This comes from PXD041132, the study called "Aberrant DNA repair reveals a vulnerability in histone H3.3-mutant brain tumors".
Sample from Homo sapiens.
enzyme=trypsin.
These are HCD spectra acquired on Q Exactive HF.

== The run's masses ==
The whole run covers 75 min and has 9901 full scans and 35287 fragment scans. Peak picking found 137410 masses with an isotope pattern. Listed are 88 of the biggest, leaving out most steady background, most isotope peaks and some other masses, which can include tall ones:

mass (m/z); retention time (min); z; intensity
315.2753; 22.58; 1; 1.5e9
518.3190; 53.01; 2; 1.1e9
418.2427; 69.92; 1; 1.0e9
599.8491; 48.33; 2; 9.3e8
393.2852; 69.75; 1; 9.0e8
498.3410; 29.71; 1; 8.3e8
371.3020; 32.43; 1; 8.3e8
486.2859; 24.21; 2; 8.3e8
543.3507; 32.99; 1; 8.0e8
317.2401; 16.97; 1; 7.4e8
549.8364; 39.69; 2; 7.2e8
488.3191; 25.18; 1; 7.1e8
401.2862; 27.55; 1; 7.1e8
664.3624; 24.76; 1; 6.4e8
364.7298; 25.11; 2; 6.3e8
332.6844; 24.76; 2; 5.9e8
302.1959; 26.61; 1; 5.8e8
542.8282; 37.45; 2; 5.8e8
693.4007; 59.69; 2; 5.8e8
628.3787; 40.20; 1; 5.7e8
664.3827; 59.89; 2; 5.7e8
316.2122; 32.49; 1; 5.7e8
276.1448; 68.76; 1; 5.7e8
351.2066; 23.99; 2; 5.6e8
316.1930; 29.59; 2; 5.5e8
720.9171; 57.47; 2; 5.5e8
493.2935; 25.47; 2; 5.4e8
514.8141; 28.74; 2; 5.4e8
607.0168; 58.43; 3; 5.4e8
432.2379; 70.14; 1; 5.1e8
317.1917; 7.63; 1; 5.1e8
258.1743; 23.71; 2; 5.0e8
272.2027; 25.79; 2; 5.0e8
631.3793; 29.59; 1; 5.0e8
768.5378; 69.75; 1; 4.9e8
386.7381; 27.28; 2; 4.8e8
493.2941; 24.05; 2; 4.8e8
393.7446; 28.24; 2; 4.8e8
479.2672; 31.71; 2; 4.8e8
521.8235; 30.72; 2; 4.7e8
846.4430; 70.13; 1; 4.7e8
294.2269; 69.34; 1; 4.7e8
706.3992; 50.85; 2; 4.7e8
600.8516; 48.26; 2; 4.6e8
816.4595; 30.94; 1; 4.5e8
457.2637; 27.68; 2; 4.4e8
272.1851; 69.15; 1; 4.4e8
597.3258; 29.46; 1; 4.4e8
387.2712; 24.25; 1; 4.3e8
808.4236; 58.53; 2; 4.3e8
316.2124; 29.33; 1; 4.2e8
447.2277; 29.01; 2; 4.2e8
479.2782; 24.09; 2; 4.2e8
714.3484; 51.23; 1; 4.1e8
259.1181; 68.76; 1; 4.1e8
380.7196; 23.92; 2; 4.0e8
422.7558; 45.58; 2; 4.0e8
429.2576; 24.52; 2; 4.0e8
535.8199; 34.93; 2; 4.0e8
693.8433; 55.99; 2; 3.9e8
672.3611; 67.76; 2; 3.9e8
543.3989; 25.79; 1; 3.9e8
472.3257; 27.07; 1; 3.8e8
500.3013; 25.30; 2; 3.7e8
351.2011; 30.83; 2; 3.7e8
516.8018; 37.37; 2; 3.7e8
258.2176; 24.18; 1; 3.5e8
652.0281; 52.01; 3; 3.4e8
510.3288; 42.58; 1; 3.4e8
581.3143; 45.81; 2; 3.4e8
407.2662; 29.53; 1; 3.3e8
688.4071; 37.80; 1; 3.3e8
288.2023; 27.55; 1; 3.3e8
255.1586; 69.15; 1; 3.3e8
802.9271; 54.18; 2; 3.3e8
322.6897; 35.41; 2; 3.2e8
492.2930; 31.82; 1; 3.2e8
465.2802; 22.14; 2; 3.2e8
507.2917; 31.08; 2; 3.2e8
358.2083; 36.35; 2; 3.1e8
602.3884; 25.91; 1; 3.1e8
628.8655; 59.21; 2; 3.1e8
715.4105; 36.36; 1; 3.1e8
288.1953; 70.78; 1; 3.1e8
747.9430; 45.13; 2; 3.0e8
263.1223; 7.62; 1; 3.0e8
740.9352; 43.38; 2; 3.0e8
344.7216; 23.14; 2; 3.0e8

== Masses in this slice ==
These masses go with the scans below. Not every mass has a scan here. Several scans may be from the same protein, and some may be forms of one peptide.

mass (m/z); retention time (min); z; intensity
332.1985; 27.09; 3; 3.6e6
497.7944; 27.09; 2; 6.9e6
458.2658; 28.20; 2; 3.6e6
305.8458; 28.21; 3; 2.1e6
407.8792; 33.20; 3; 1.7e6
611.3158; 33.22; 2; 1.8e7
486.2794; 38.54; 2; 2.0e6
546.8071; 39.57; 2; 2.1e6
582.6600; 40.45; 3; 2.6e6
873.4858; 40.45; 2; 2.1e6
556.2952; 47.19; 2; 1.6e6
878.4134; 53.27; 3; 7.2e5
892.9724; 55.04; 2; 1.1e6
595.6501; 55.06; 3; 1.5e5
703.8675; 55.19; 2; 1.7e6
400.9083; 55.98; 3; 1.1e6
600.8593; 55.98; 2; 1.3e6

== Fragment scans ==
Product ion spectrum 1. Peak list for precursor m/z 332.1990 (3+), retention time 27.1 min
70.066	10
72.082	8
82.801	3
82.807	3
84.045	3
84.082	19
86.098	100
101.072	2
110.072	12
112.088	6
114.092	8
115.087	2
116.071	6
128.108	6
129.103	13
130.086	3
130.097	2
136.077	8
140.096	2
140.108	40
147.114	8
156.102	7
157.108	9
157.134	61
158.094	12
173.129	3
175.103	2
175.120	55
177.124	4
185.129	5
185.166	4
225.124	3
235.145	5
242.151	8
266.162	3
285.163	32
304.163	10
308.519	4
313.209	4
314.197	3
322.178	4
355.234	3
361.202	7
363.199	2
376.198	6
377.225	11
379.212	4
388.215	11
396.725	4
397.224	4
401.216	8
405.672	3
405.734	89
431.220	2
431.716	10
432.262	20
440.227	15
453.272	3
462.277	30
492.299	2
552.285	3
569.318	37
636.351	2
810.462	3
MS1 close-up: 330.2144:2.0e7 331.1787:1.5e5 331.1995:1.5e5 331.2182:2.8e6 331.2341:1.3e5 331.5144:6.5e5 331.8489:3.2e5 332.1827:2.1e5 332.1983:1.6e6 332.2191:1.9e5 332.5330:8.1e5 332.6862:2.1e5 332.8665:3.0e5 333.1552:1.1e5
Best candidate: ALGK[Propionyl]HKER
P(correct): 0.90
Other contenders: -
Protein: Heterogeneous nuclear ribonucleoprotein F (HNRNPF, P52597) (or a close relative)
Assigned peaks: 84.045 is immonium E-H2O | 84.082 is immonium K-NH3 | 86.098 is immonium L/I | 110.072 is immonium H | 112.088 is immonium R-NH3 | 157.108 is y1-H2O | 157.134 is a2 | 158.094 is y1-NH3 | 175.120 is y1 | 185.129 is b2 | 242.151 is b3 | 266.162 is internal HK | 285.163 is y4^2 | 304.163 is y2 | 308.519 is y7^3 | 355.234 is internal LGK[Propionyl] | 377.225 is y5^2 | 379.212 is internal GK[Propionyl]H | 396.725 is y6-H2O^2 | 397.224 is y6-NH3^2 | 405.734 is y6^2 | 432.262 is y3 | 453.272 is y7-H2O^2 | 462.277 is y7^2 | 492.299 is internal LGK[Propionyl]H | 569.318 is y4 | 810.462 is y6

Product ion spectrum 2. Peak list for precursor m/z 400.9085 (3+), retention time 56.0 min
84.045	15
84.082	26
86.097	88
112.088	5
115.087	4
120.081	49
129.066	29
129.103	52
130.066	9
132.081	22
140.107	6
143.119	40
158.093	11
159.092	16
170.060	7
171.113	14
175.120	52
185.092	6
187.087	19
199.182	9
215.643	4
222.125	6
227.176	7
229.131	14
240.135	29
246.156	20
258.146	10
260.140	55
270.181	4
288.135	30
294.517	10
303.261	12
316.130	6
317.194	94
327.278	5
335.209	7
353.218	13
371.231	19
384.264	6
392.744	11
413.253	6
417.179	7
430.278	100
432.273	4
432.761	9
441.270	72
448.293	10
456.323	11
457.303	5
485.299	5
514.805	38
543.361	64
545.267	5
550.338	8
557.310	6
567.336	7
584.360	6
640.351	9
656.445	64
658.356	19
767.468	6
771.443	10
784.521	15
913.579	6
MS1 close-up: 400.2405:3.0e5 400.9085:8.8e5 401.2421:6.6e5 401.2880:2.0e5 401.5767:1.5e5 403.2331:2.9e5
Best candidate: TWEKLLLAAR
P(correct): 0.99
Other contenders: -
Protein: Small ribosomal subunit protein uS2 (RPSA, P08865) (or a close relative)
Assigned peaks: 84.045 is immonium E-H2O | 84.082 is immonium K-NH3 | 86.097 is immonium L/I | 112.088 is immonium R-NH3 | 158.093 is y1-NH3 | 159.092 is immonium W | 175.120 is y1 | 199.182 is internal LL-CO | 215.643 is y4^2 | 227.176 is internal LL | 229.131 is y2-NH3 | 240.135 is internal EK-H2O | 246.156 is y2 | 258.146 is internal EK | 260.140 is a2 | 288.135 is b2 | 316.130 is internal WE | 317.194 is y3 | 353.218 is internal EKL-H2O | 371.231 is internal EKL | 384.264 is y7-NH3^2 | 413.253 is y4-NH3 | 417.179 is b3 | 430.278 is y4 | 448.293 is y8-H2O^2 | 543.361 is y5 | 545.267 is b4 | 550.338 is y9^2 | 557.310 is internal WEKL | 640.351 is b5-H2O | 656.445 is y6 | 658.356 is b5 | 771.443 is b6 | 913.579 is y8

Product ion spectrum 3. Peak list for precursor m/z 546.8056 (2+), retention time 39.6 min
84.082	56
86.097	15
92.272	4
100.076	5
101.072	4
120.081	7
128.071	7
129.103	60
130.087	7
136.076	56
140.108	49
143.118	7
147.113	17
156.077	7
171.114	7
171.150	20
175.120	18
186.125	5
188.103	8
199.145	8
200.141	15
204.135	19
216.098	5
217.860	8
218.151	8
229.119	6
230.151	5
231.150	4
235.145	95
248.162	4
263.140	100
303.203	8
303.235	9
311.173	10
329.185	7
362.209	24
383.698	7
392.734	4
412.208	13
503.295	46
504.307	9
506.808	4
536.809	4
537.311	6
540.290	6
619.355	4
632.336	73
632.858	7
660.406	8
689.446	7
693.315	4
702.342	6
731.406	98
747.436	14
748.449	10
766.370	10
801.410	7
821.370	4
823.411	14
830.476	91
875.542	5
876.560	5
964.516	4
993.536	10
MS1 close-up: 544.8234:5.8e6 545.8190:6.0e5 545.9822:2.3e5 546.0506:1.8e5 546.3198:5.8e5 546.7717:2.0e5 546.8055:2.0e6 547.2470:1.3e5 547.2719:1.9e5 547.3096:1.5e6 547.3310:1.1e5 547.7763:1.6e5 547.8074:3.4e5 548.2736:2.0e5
Best candidate: VYVVEGSK[Propionyl]R
P(correct): 0.90
Other contenders: -
Protein: CAAX prenyl protease 1 homolog (ZMPSTE24, O75844)
Assigned peaks: 136.076 is immonium Y | 171.150 is internal VV-CO | 175.120 is y1 | 199.145 is internal VV | 229.119 is internal VE | 235.145 is a2 | 263.140 is b2 | 311.173 is internal GSK[Propionyl]-H2O | 329.185 is internal GSK[Propionyl] | 362.209 is b3 | 503.295 is y4 | 632.336 is y5 | 731.406 is y6 | 830.476 is y7 | 993.536 is y8

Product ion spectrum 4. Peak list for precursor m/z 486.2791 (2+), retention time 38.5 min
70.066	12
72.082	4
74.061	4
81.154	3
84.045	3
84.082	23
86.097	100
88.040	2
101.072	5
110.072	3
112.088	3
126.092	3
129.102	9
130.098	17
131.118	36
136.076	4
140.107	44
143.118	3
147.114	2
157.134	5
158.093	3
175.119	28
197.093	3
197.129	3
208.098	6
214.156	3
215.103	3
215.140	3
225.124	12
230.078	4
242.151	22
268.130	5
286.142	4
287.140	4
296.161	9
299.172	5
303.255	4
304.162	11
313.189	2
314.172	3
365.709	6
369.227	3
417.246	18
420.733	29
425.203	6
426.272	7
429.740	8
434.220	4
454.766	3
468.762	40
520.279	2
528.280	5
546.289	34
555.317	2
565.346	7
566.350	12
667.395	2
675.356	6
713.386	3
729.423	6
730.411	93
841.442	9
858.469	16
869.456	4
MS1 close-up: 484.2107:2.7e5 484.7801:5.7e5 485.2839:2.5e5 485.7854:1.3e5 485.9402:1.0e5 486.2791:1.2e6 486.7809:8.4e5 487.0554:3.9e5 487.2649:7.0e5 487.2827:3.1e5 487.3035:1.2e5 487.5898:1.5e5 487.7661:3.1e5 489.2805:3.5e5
Best candidate: LQK[Propionyl]EIER
P(correct): 0.90
Other contenders: -
Protein: ATPase inhibitor, mitochondrial (ATP5IF1, Q9UII2) (or a close relative)
Assigned peaks: 84.045 is immonium E-H2O | 86.097 is immonium L/I | 101.072 is immonium Q | 112.088 is immonium R-NH3 | 158.093 is y1-NH3 | 175.119 is y1 | 214.156 is a2 | 225.124 is b2-NH3 | 242.151 is b2 | 296.161 is internal K[Propionyl]E-H2O | 304.162 is y2 | 313.189 is internal QK[Propionyl] | 314.172 is internal K[Propionyl]E | 365.709 is y5^2 | 417.246 is y3 | 420.733 is y6-H2O^2 | 426.272 is b3 | 429.740 is y6^2 | 528.280 is y4-H2O | 546.289 is y4 | 555.317 is b4 | 713.386 is y5-NH3 | 730.411 is y5 | 841.442 is y6-NH3 | 858.469 is y6

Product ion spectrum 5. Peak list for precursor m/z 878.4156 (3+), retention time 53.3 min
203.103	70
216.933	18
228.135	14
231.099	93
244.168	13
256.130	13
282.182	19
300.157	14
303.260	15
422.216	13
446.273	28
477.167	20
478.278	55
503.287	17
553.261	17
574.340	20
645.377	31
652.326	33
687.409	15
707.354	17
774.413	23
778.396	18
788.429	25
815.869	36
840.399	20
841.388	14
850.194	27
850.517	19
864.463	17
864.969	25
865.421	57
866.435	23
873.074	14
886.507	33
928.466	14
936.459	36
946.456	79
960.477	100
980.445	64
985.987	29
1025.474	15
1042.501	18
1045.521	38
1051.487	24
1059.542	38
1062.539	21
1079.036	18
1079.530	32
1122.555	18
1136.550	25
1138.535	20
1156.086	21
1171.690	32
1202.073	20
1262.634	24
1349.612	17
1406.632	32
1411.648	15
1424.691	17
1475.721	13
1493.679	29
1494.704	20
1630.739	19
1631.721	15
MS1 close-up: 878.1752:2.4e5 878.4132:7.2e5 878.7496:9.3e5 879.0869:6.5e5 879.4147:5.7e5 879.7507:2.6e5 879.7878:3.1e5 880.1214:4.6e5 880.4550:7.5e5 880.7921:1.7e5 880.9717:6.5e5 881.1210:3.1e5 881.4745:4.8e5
Best candidate: TEMDWVLKHSGPNSADSANDGFVR
P(correct): 0.90
Other contenders: -
Protein: Heterogeneous nuclear ribonucleoprotein F (HNRNPF, P52597)
Assigned peaks: 203.103 is a2 | 231.099 is b2 | 477.167 is b4 | 478.278 is y4 | 707.354 is y6 | 778.396 is y7 | 815.869 is y16^2 | 865.421 is y8 | 936.459 is y18^2 | 980.445 is y9 | 985.987 is y19^2 | 1051.487 is y10 | 1079.036 is y20^2 | 1079.530 is y20^2 isotope | 1122.555 is b9-H2O | 1136.550 is y21^2 | 1138.535 is y11 | 1202.073 is y22^2 | 1349.612 is y13 | 1406.632 is y14 | 1493.679 is y15 | 1630.739 is y16

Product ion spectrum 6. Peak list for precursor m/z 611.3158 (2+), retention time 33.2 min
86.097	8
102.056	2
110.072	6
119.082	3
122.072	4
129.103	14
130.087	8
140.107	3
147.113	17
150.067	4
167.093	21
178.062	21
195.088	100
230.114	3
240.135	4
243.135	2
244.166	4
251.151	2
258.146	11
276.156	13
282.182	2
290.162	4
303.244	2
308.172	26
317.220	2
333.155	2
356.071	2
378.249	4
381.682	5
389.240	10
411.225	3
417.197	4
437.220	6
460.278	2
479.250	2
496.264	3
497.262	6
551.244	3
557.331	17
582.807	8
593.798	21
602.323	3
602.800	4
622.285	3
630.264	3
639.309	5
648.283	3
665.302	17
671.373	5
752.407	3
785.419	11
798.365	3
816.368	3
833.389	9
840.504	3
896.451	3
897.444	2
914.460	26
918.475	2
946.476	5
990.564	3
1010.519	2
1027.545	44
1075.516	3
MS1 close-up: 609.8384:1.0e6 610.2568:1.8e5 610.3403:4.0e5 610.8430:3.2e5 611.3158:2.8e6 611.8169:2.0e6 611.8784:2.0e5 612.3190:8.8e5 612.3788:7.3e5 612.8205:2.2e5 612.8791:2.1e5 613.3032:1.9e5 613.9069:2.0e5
Best candidate: GHLENNPALEK
P(correct): 0.99
Other contenders: -
Protein: Large ribosomal subunit protein uL10 (RPLP0, P05388) (or a close relative)
Assigned peaks: 86.097 is immonium L/I | 102.056 is immonium E | 110.072 is immonium H | 129.103 is y1-H2O | 130.087 is y1-NH3 | 147.113 is y1 | 167.093 is a2 | 195.088 is b2 | 243.135 is internal LE | 251.151 is internal HL | 258.146 is y2-H2O | 276.156 is y2 | 282.182 is internal PAL | 290.162 is b3-H2O | 308.172 is b3 | 333.155 is b6^2 | 381.682 is b7^2 | 389.240 is y3 | 411.225 is internal PALE | 417.197 is b8^2 | 437.220 is b4 | 460.278 is y4 | 557.331 is y5 | 582.807 is y10^2 | 602.800 is parent-NH3^2 | 665.302 is b6 | 671.373 is y6 | 785.419 is y7 | 816.368 is b8-NH3 | 833.389 is b8 | 896.451 is y8-H2O | 914.460 is y8 | 946.476 is b9 | 1010.519 is y9-NH3 | 1027.545 is y9 | 1075.516 is b10

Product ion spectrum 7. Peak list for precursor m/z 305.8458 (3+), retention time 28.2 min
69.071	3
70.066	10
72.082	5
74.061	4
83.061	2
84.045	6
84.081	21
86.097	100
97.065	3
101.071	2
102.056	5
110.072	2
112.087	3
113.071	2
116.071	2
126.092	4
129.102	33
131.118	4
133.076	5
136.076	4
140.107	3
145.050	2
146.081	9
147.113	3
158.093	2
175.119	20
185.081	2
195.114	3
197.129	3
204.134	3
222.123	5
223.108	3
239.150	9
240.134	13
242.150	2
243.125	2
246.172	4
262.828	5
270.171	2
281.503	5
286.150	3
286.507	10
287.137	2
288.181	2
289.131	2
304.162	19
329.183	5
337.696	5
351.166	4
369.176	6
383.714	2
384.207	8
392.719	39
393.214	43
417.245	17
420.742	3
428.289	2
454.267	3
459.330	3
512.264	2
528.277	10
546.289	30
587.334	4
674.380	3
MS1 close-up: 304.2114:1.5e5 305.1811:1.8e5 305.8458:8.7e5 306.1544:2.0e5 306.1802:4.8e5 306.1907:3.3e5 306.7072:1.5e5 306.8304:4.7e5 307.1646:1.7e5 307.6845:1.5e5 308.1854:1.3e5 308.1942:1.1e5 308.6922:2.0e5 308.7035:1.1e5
Relative to scan 4, this peptide measures about 56.03 Da lighter. Shared peaks include scan 4's b2, y1, y2, y3 and y4. Shifted by that mass, divided by the ion's charge: that scan's y5 to 674.380, y5^2 to 337.696.
Best candidate: LQKEIER
P(correct): 0.98
Other contenders: -
Protein: ATPase inhibitor, mitochondrial (ATP5IF1, Q9UII2) (or a close relative)
Assigned peaks: 84.045 is immonium E-H2O | 84.081 is immonium K-NH3 | 86.097 is immonium L/I | 101.071 is immonium Q | 102.056 is immonium E | 112.087 is immonium R-NH3 | 158.093 is y1-NH3 | 175.119 is y1 | 242.150 is b2 | 286.150 is y2-H2O | 287.137 is y2-NH3 | 304.162 is y2 | 329.183 is y5-NH3^2 | 337.696 is y5^2 | 392.719 is y6-H2O^2 | 393.214 is y6-NH3^2 | 417.245 is y3 | 528.277 is y4-H2O | 546.289 is y4 | 674.380 is y5

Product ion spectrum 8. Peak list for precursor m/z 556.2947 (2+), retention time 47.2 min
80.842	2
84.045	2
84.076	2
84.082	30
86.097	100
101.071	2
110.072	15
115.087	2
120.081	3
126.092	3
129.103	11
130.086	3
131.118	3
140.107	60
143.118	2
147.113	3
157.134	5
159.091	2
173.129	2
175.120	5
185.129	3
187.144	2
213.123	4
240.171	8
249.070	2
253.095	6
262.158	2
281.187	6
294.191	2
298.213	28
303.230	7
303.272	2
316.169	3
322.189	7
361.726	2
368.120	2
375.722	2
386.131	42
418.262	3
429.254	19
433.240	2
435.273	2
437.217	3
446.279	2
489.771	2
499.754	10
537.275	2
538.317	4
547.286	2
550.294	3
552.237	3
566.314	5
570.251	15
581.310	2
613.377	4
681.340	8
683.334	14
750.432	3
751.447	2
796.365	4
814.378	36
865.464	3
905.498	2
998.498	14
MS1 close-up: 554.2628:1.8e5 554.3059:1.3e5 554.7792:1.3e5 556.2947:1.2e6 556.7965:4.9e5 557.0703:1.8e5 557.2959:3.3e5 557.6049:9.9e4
Best candidate: IK[Propionyl]MLK[Propionyl]HDD
P(correct): 0.90
Other contenders: -
Protein: ATPase inhibitor, mitochondrial (ATP5IF1, Q9UII2)
Assigned peaks: 86.097 is immonium L/I | 110.072 is immonium H | 249.070 is y2 | 253.095 is internal HD | 281.187 is b2-NH3 | 294.191 is internal K[Propionyl]H-CO | 298.213 is b2 | 316.169 is internal K[Propionyl]M | 322.189 is internal K[Propionyl]H | 368.120 is y3-H2O | 386.131 is y3 | 429.254 is b3 | 435.273 is internal LK[Propionyl]H | 437.217 is internal K[Propionyl]HD | 489.771 is b7^2 | 499.754 is y7^2 | 547.286 is parent-H2O^2 | 550.294 is internal LK[Propionyl]HD | 552.237 is y4-H2O | 566.314 is internal MLK[Propionyl]H | 570.251 is y4 | 613.377 is internal K[Propionyl]MLK[Propionyl] | 683.334 is y5 | 796.365 is y6-H2O | 814.378 is y6 | 998.498 is y7

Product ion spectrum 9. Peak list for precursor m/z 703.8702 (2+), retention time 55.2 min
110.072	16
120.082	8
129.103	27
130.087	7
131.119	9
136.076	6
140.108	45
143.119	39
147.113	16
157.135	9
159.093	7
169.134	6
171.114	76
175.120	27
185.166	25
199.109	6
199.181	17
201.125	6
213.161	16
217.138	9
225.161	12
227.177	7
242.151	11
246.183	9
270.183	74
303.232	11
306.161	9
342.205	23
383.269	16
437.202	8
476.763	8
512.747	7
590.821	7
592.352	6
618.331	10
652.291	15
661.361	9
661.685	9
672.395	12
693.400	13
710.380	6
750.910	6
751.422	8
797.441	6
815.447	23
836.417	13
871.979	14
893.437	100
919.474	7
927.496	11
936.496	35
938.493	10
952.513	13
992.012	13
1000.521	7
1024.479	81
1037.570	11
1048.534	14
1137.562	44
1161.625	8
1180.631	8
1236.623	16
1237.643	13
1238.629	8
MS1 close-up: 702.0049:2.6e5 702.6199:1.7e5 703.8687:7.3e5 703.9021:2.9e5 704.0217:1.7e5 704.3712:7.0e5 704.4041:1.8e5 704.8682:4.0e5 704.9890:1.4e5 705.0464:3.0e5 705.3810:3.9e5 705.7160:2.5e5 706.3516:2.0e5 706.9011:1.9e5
Best candidate: AVVLMGK[Propionyl]NTMMR
P(correct): 0.90
Other contenders: -
Protein: Large ribosomal subunit protein uL10 (RPLP0, P05388)
Assigned peaks: 143.119 is a2 | 171.114 is b2 | 175.120 is y1 | 185.166 is internal VL-CO | 213.161 is internal VL | 242.151 is internal GK[Propionyl] | 270.183 is b3 | 306.161 is y2 | 383.269 is b4 | 437.202 is y3 | 512.747 is y8^2 | 652.291 is y5 | 836.417 is y6 | 893.437 is y7 | 1024.479 is y8 | 1137.562 is y9 | 1236.623 is y10

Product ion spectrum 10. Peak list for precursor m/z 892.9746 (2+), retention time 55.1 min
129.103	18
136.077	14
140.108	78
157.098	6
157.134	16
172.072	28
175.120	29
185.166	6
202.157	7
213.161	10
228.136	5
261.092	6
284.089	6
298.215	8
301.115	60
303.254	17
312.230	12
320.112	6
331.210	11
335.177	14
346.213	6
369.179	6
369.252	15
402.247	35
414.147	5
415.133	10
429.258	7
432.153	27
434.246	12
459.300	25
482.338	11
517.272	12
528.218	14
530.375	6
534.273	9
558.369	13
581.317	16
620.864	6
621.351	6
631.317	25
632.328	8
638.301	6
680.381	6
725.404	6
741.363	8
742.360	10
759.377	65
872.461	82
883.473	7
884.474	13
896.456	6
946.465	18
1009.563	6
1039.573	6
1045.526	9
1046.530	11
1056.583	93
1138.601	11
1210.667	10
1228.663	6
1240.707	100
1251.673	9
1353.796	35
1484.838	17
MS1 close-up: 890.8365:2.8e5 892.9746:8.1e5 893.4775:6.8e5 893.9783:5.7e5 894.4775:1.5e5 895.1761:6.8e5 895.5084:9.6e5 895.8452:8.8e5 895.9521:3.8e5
Best candidate: NGEMIK[Propionyl]K[Propionyl]IQNDAGVR
P(correct): 0.90
Other contenders: -
Protein: Far upstream element-binding protein 1 (FUBP1, Q96AE4) (or a close relative)
Assigned peaks: 129.103 is internal GV-CO | 157.098 is internal GV | 172.072 is b2 | 175.120 is y1 | 228.136 is internal AGV | 261.092 is internal EM | 284.089 is b3-NH3 | 298.215 is internal IK[Propionyl] | 301.115 is b3 | 331.210 is y3 | 369.252 is internal K[Propionyl]K[Propionyl] | 402.247 is y4 | 414.147 is b4-H2O | 415.133 is b4-NH3 | 429.258 is internal MIK[Propionyl] | 432.153 is b4 | 482.338 is internal IK[Propionyl]K[Propionyl] | 517.272 is y5 | 528.218 is b5-NH3 | 631.317 is y6 | 741.363 is y7-H2O | 759.377 is y7 | 872.461 is y8 | 896.456 is b7-NH3 | 1056.583 is y9 | 1240.707 is y10 | 1353.796 is y11 | 1484.838 is y12

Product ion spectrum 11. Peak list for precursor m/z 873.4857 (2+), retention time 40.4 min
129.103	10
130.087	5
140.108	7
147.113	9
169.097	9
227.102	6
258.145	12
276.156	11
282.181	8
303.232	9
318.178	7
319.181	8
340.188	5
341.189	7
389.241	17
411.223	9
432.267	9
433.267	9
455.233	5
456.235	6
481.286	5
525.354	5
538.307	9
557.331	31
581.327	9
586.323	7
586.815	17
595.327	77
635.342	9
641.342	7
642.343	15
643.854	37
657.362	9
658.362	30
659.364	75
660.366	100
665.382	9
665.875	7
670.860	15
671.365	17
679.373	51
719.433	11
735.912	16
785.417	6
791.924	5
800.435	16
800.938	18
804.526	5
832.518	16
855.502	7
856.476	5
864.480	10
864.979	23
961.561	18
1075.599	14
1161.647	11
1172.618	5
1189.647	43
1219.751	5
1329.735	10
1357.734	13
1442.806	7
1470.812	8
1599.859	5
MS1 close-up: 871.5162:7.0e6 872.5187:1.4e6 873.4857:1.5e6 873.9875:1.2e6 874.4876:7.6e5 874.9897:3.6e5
Relative to scan 6, this peptide measures about 524.34 Da heavier. The peaks in common include scan 6's y1, y2, y3, y5 and y7. Shifted by that mass, divided by the ion's charge: that scan's b2 to 719.433 (b6 here), b3 to 832.518 (b7 here), b4 to 961.561 (b8 here), b6 to 1189.647 (b10 here), b6^2 to 595.327 (b10^2 here).
Best candidate: K[Propionyl]AIRGHLENNPALEK
P(correct): 0.85
Other contenders: -
Protein: Large ribosomal subunit protein uL10 (RPLP0, P05388) (or a close relative)
Assigned peaks: 129.103 is y1-H2O | 130.087 is y1-NH3 | 147.113 is y1 | 169.097 is internal PA | 258.145 is y2-H2O | 276.156 is y2 | 282.181 is internal PAL | 389.241 is y3 | 411.223 is internal PALE | 481.286 is b8^2 | 525.354 is b4 | 538.307 is b9^2 | 557.331 is y5 | 586.323 is b10-H2O^2 | 586.815 is b10-NH3^2 | 595.327 is b10^2 | 635.342 is b11-NH3^2 | 643.854 is b11^2 | 670.860 is b12-NH3^2 | 671.365 is b12-NH3^2 isotope | 679.373 is b12^2 | 719.433 is b6 | 735.912 is b13^2 | 785.417 is y7 | 791.924 is b14-NH3^2 | 800.435 is b14^2 | 800.938 is b14^2 isotope | 804.526 is a7 | 832.518 is b7 | 864.480 is parent-H2O^2 | 864.979 is parent-NH3^2 | 961.561 is b8 | 1075.599 is b9 | 1161.647 is a10 | 1172.618 is b10-NH3 | 1189.647 is b10 | 1329.735 is a12 | 1357.734 is b12 | 1470.812 is b13 | 1599.859 is b14

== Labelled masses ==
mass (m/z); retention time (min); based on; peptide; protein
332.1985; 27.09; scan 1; ALGK[Propionyl]HKER; HNRNPF (or a close relative)
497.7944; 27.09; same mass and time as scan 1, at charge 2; ALGK[Propionyl]HKER; HNRNPF (or a close relative)
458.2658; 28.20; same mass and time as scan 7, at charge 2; LQKEIER; ATP5IF1 (or a close relative)
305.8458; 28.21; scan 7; LQKEIER; ATP5IF1 (or a close relative)
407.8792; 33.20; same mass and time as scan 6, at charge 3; GHLENNPALEK; RPLP0 (or a close relative)
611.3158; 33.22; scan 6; GHLENNPALEK; RPLP0 (or a close relative)
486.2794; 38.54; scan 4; LQK[Propionyl]EIER; ATP5IF1 (or a close relative)
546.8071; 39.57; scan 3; VYVVEGSK[Propionyl]R; ZMPSTE24
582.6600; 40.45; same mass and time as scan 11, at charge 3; K[Propionyl]AIRGHLENNPALEK; RPLP0 (or a close relative)
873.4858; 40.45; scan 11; K[Propionyl]AIRGHLENNPALEK; RPLP0 (or a close relative)
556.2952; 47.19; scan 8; IK[Propionyl]MLK[Propionyl]HDD; ATP5IF1
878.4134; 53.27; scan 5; TEMDWVLKHSGPNSADSANDGFVR; HNRNPF
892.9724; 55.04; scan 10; NGEMIK[Propionyl]K[Propionyl]IQNDAGVR; FUBP1 (or a close relative)
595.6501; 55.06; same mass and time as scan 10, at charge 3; NGEMIK[Propionyl]K[Propionyl]IQNDAGVR; FUBP1 (or a close relative)
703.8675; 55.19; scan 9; AVVLMGK[Propionyl]NTMMR; RPLP0
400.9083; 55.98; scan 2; TWEKLLLAAR; RPSA (or a close relative)
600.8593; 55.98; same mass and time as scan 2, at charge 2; TWEKLLLAAR; RPSA (or a close relative)

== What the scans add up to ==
- Scans 1 and 5: 2 peptides of Heterogeneous nuclear ribonucleoprotein F (HNRNPF, P52597). These scans cover residues 91-114 and 168-175 of its 415 residues. 1 of the peptides could also come from a close relative.
- Scans 4, 7 and 8: 2 peptides of ATPase inhibitor, mitochondrial (ATP5IF1, Q9UII2). These scans cover residues 88-94 and 99-106 of its 106 residues. 1 of the peptides could also come from a close relative.
- Scans 6, 9 and 11: 3 peptides of Large ribosomal subunit protein uL10 (RPLP0, P05388). These scans cover residues 51-77 of its 317 residues. 2 of the peptides could also come from a close relative.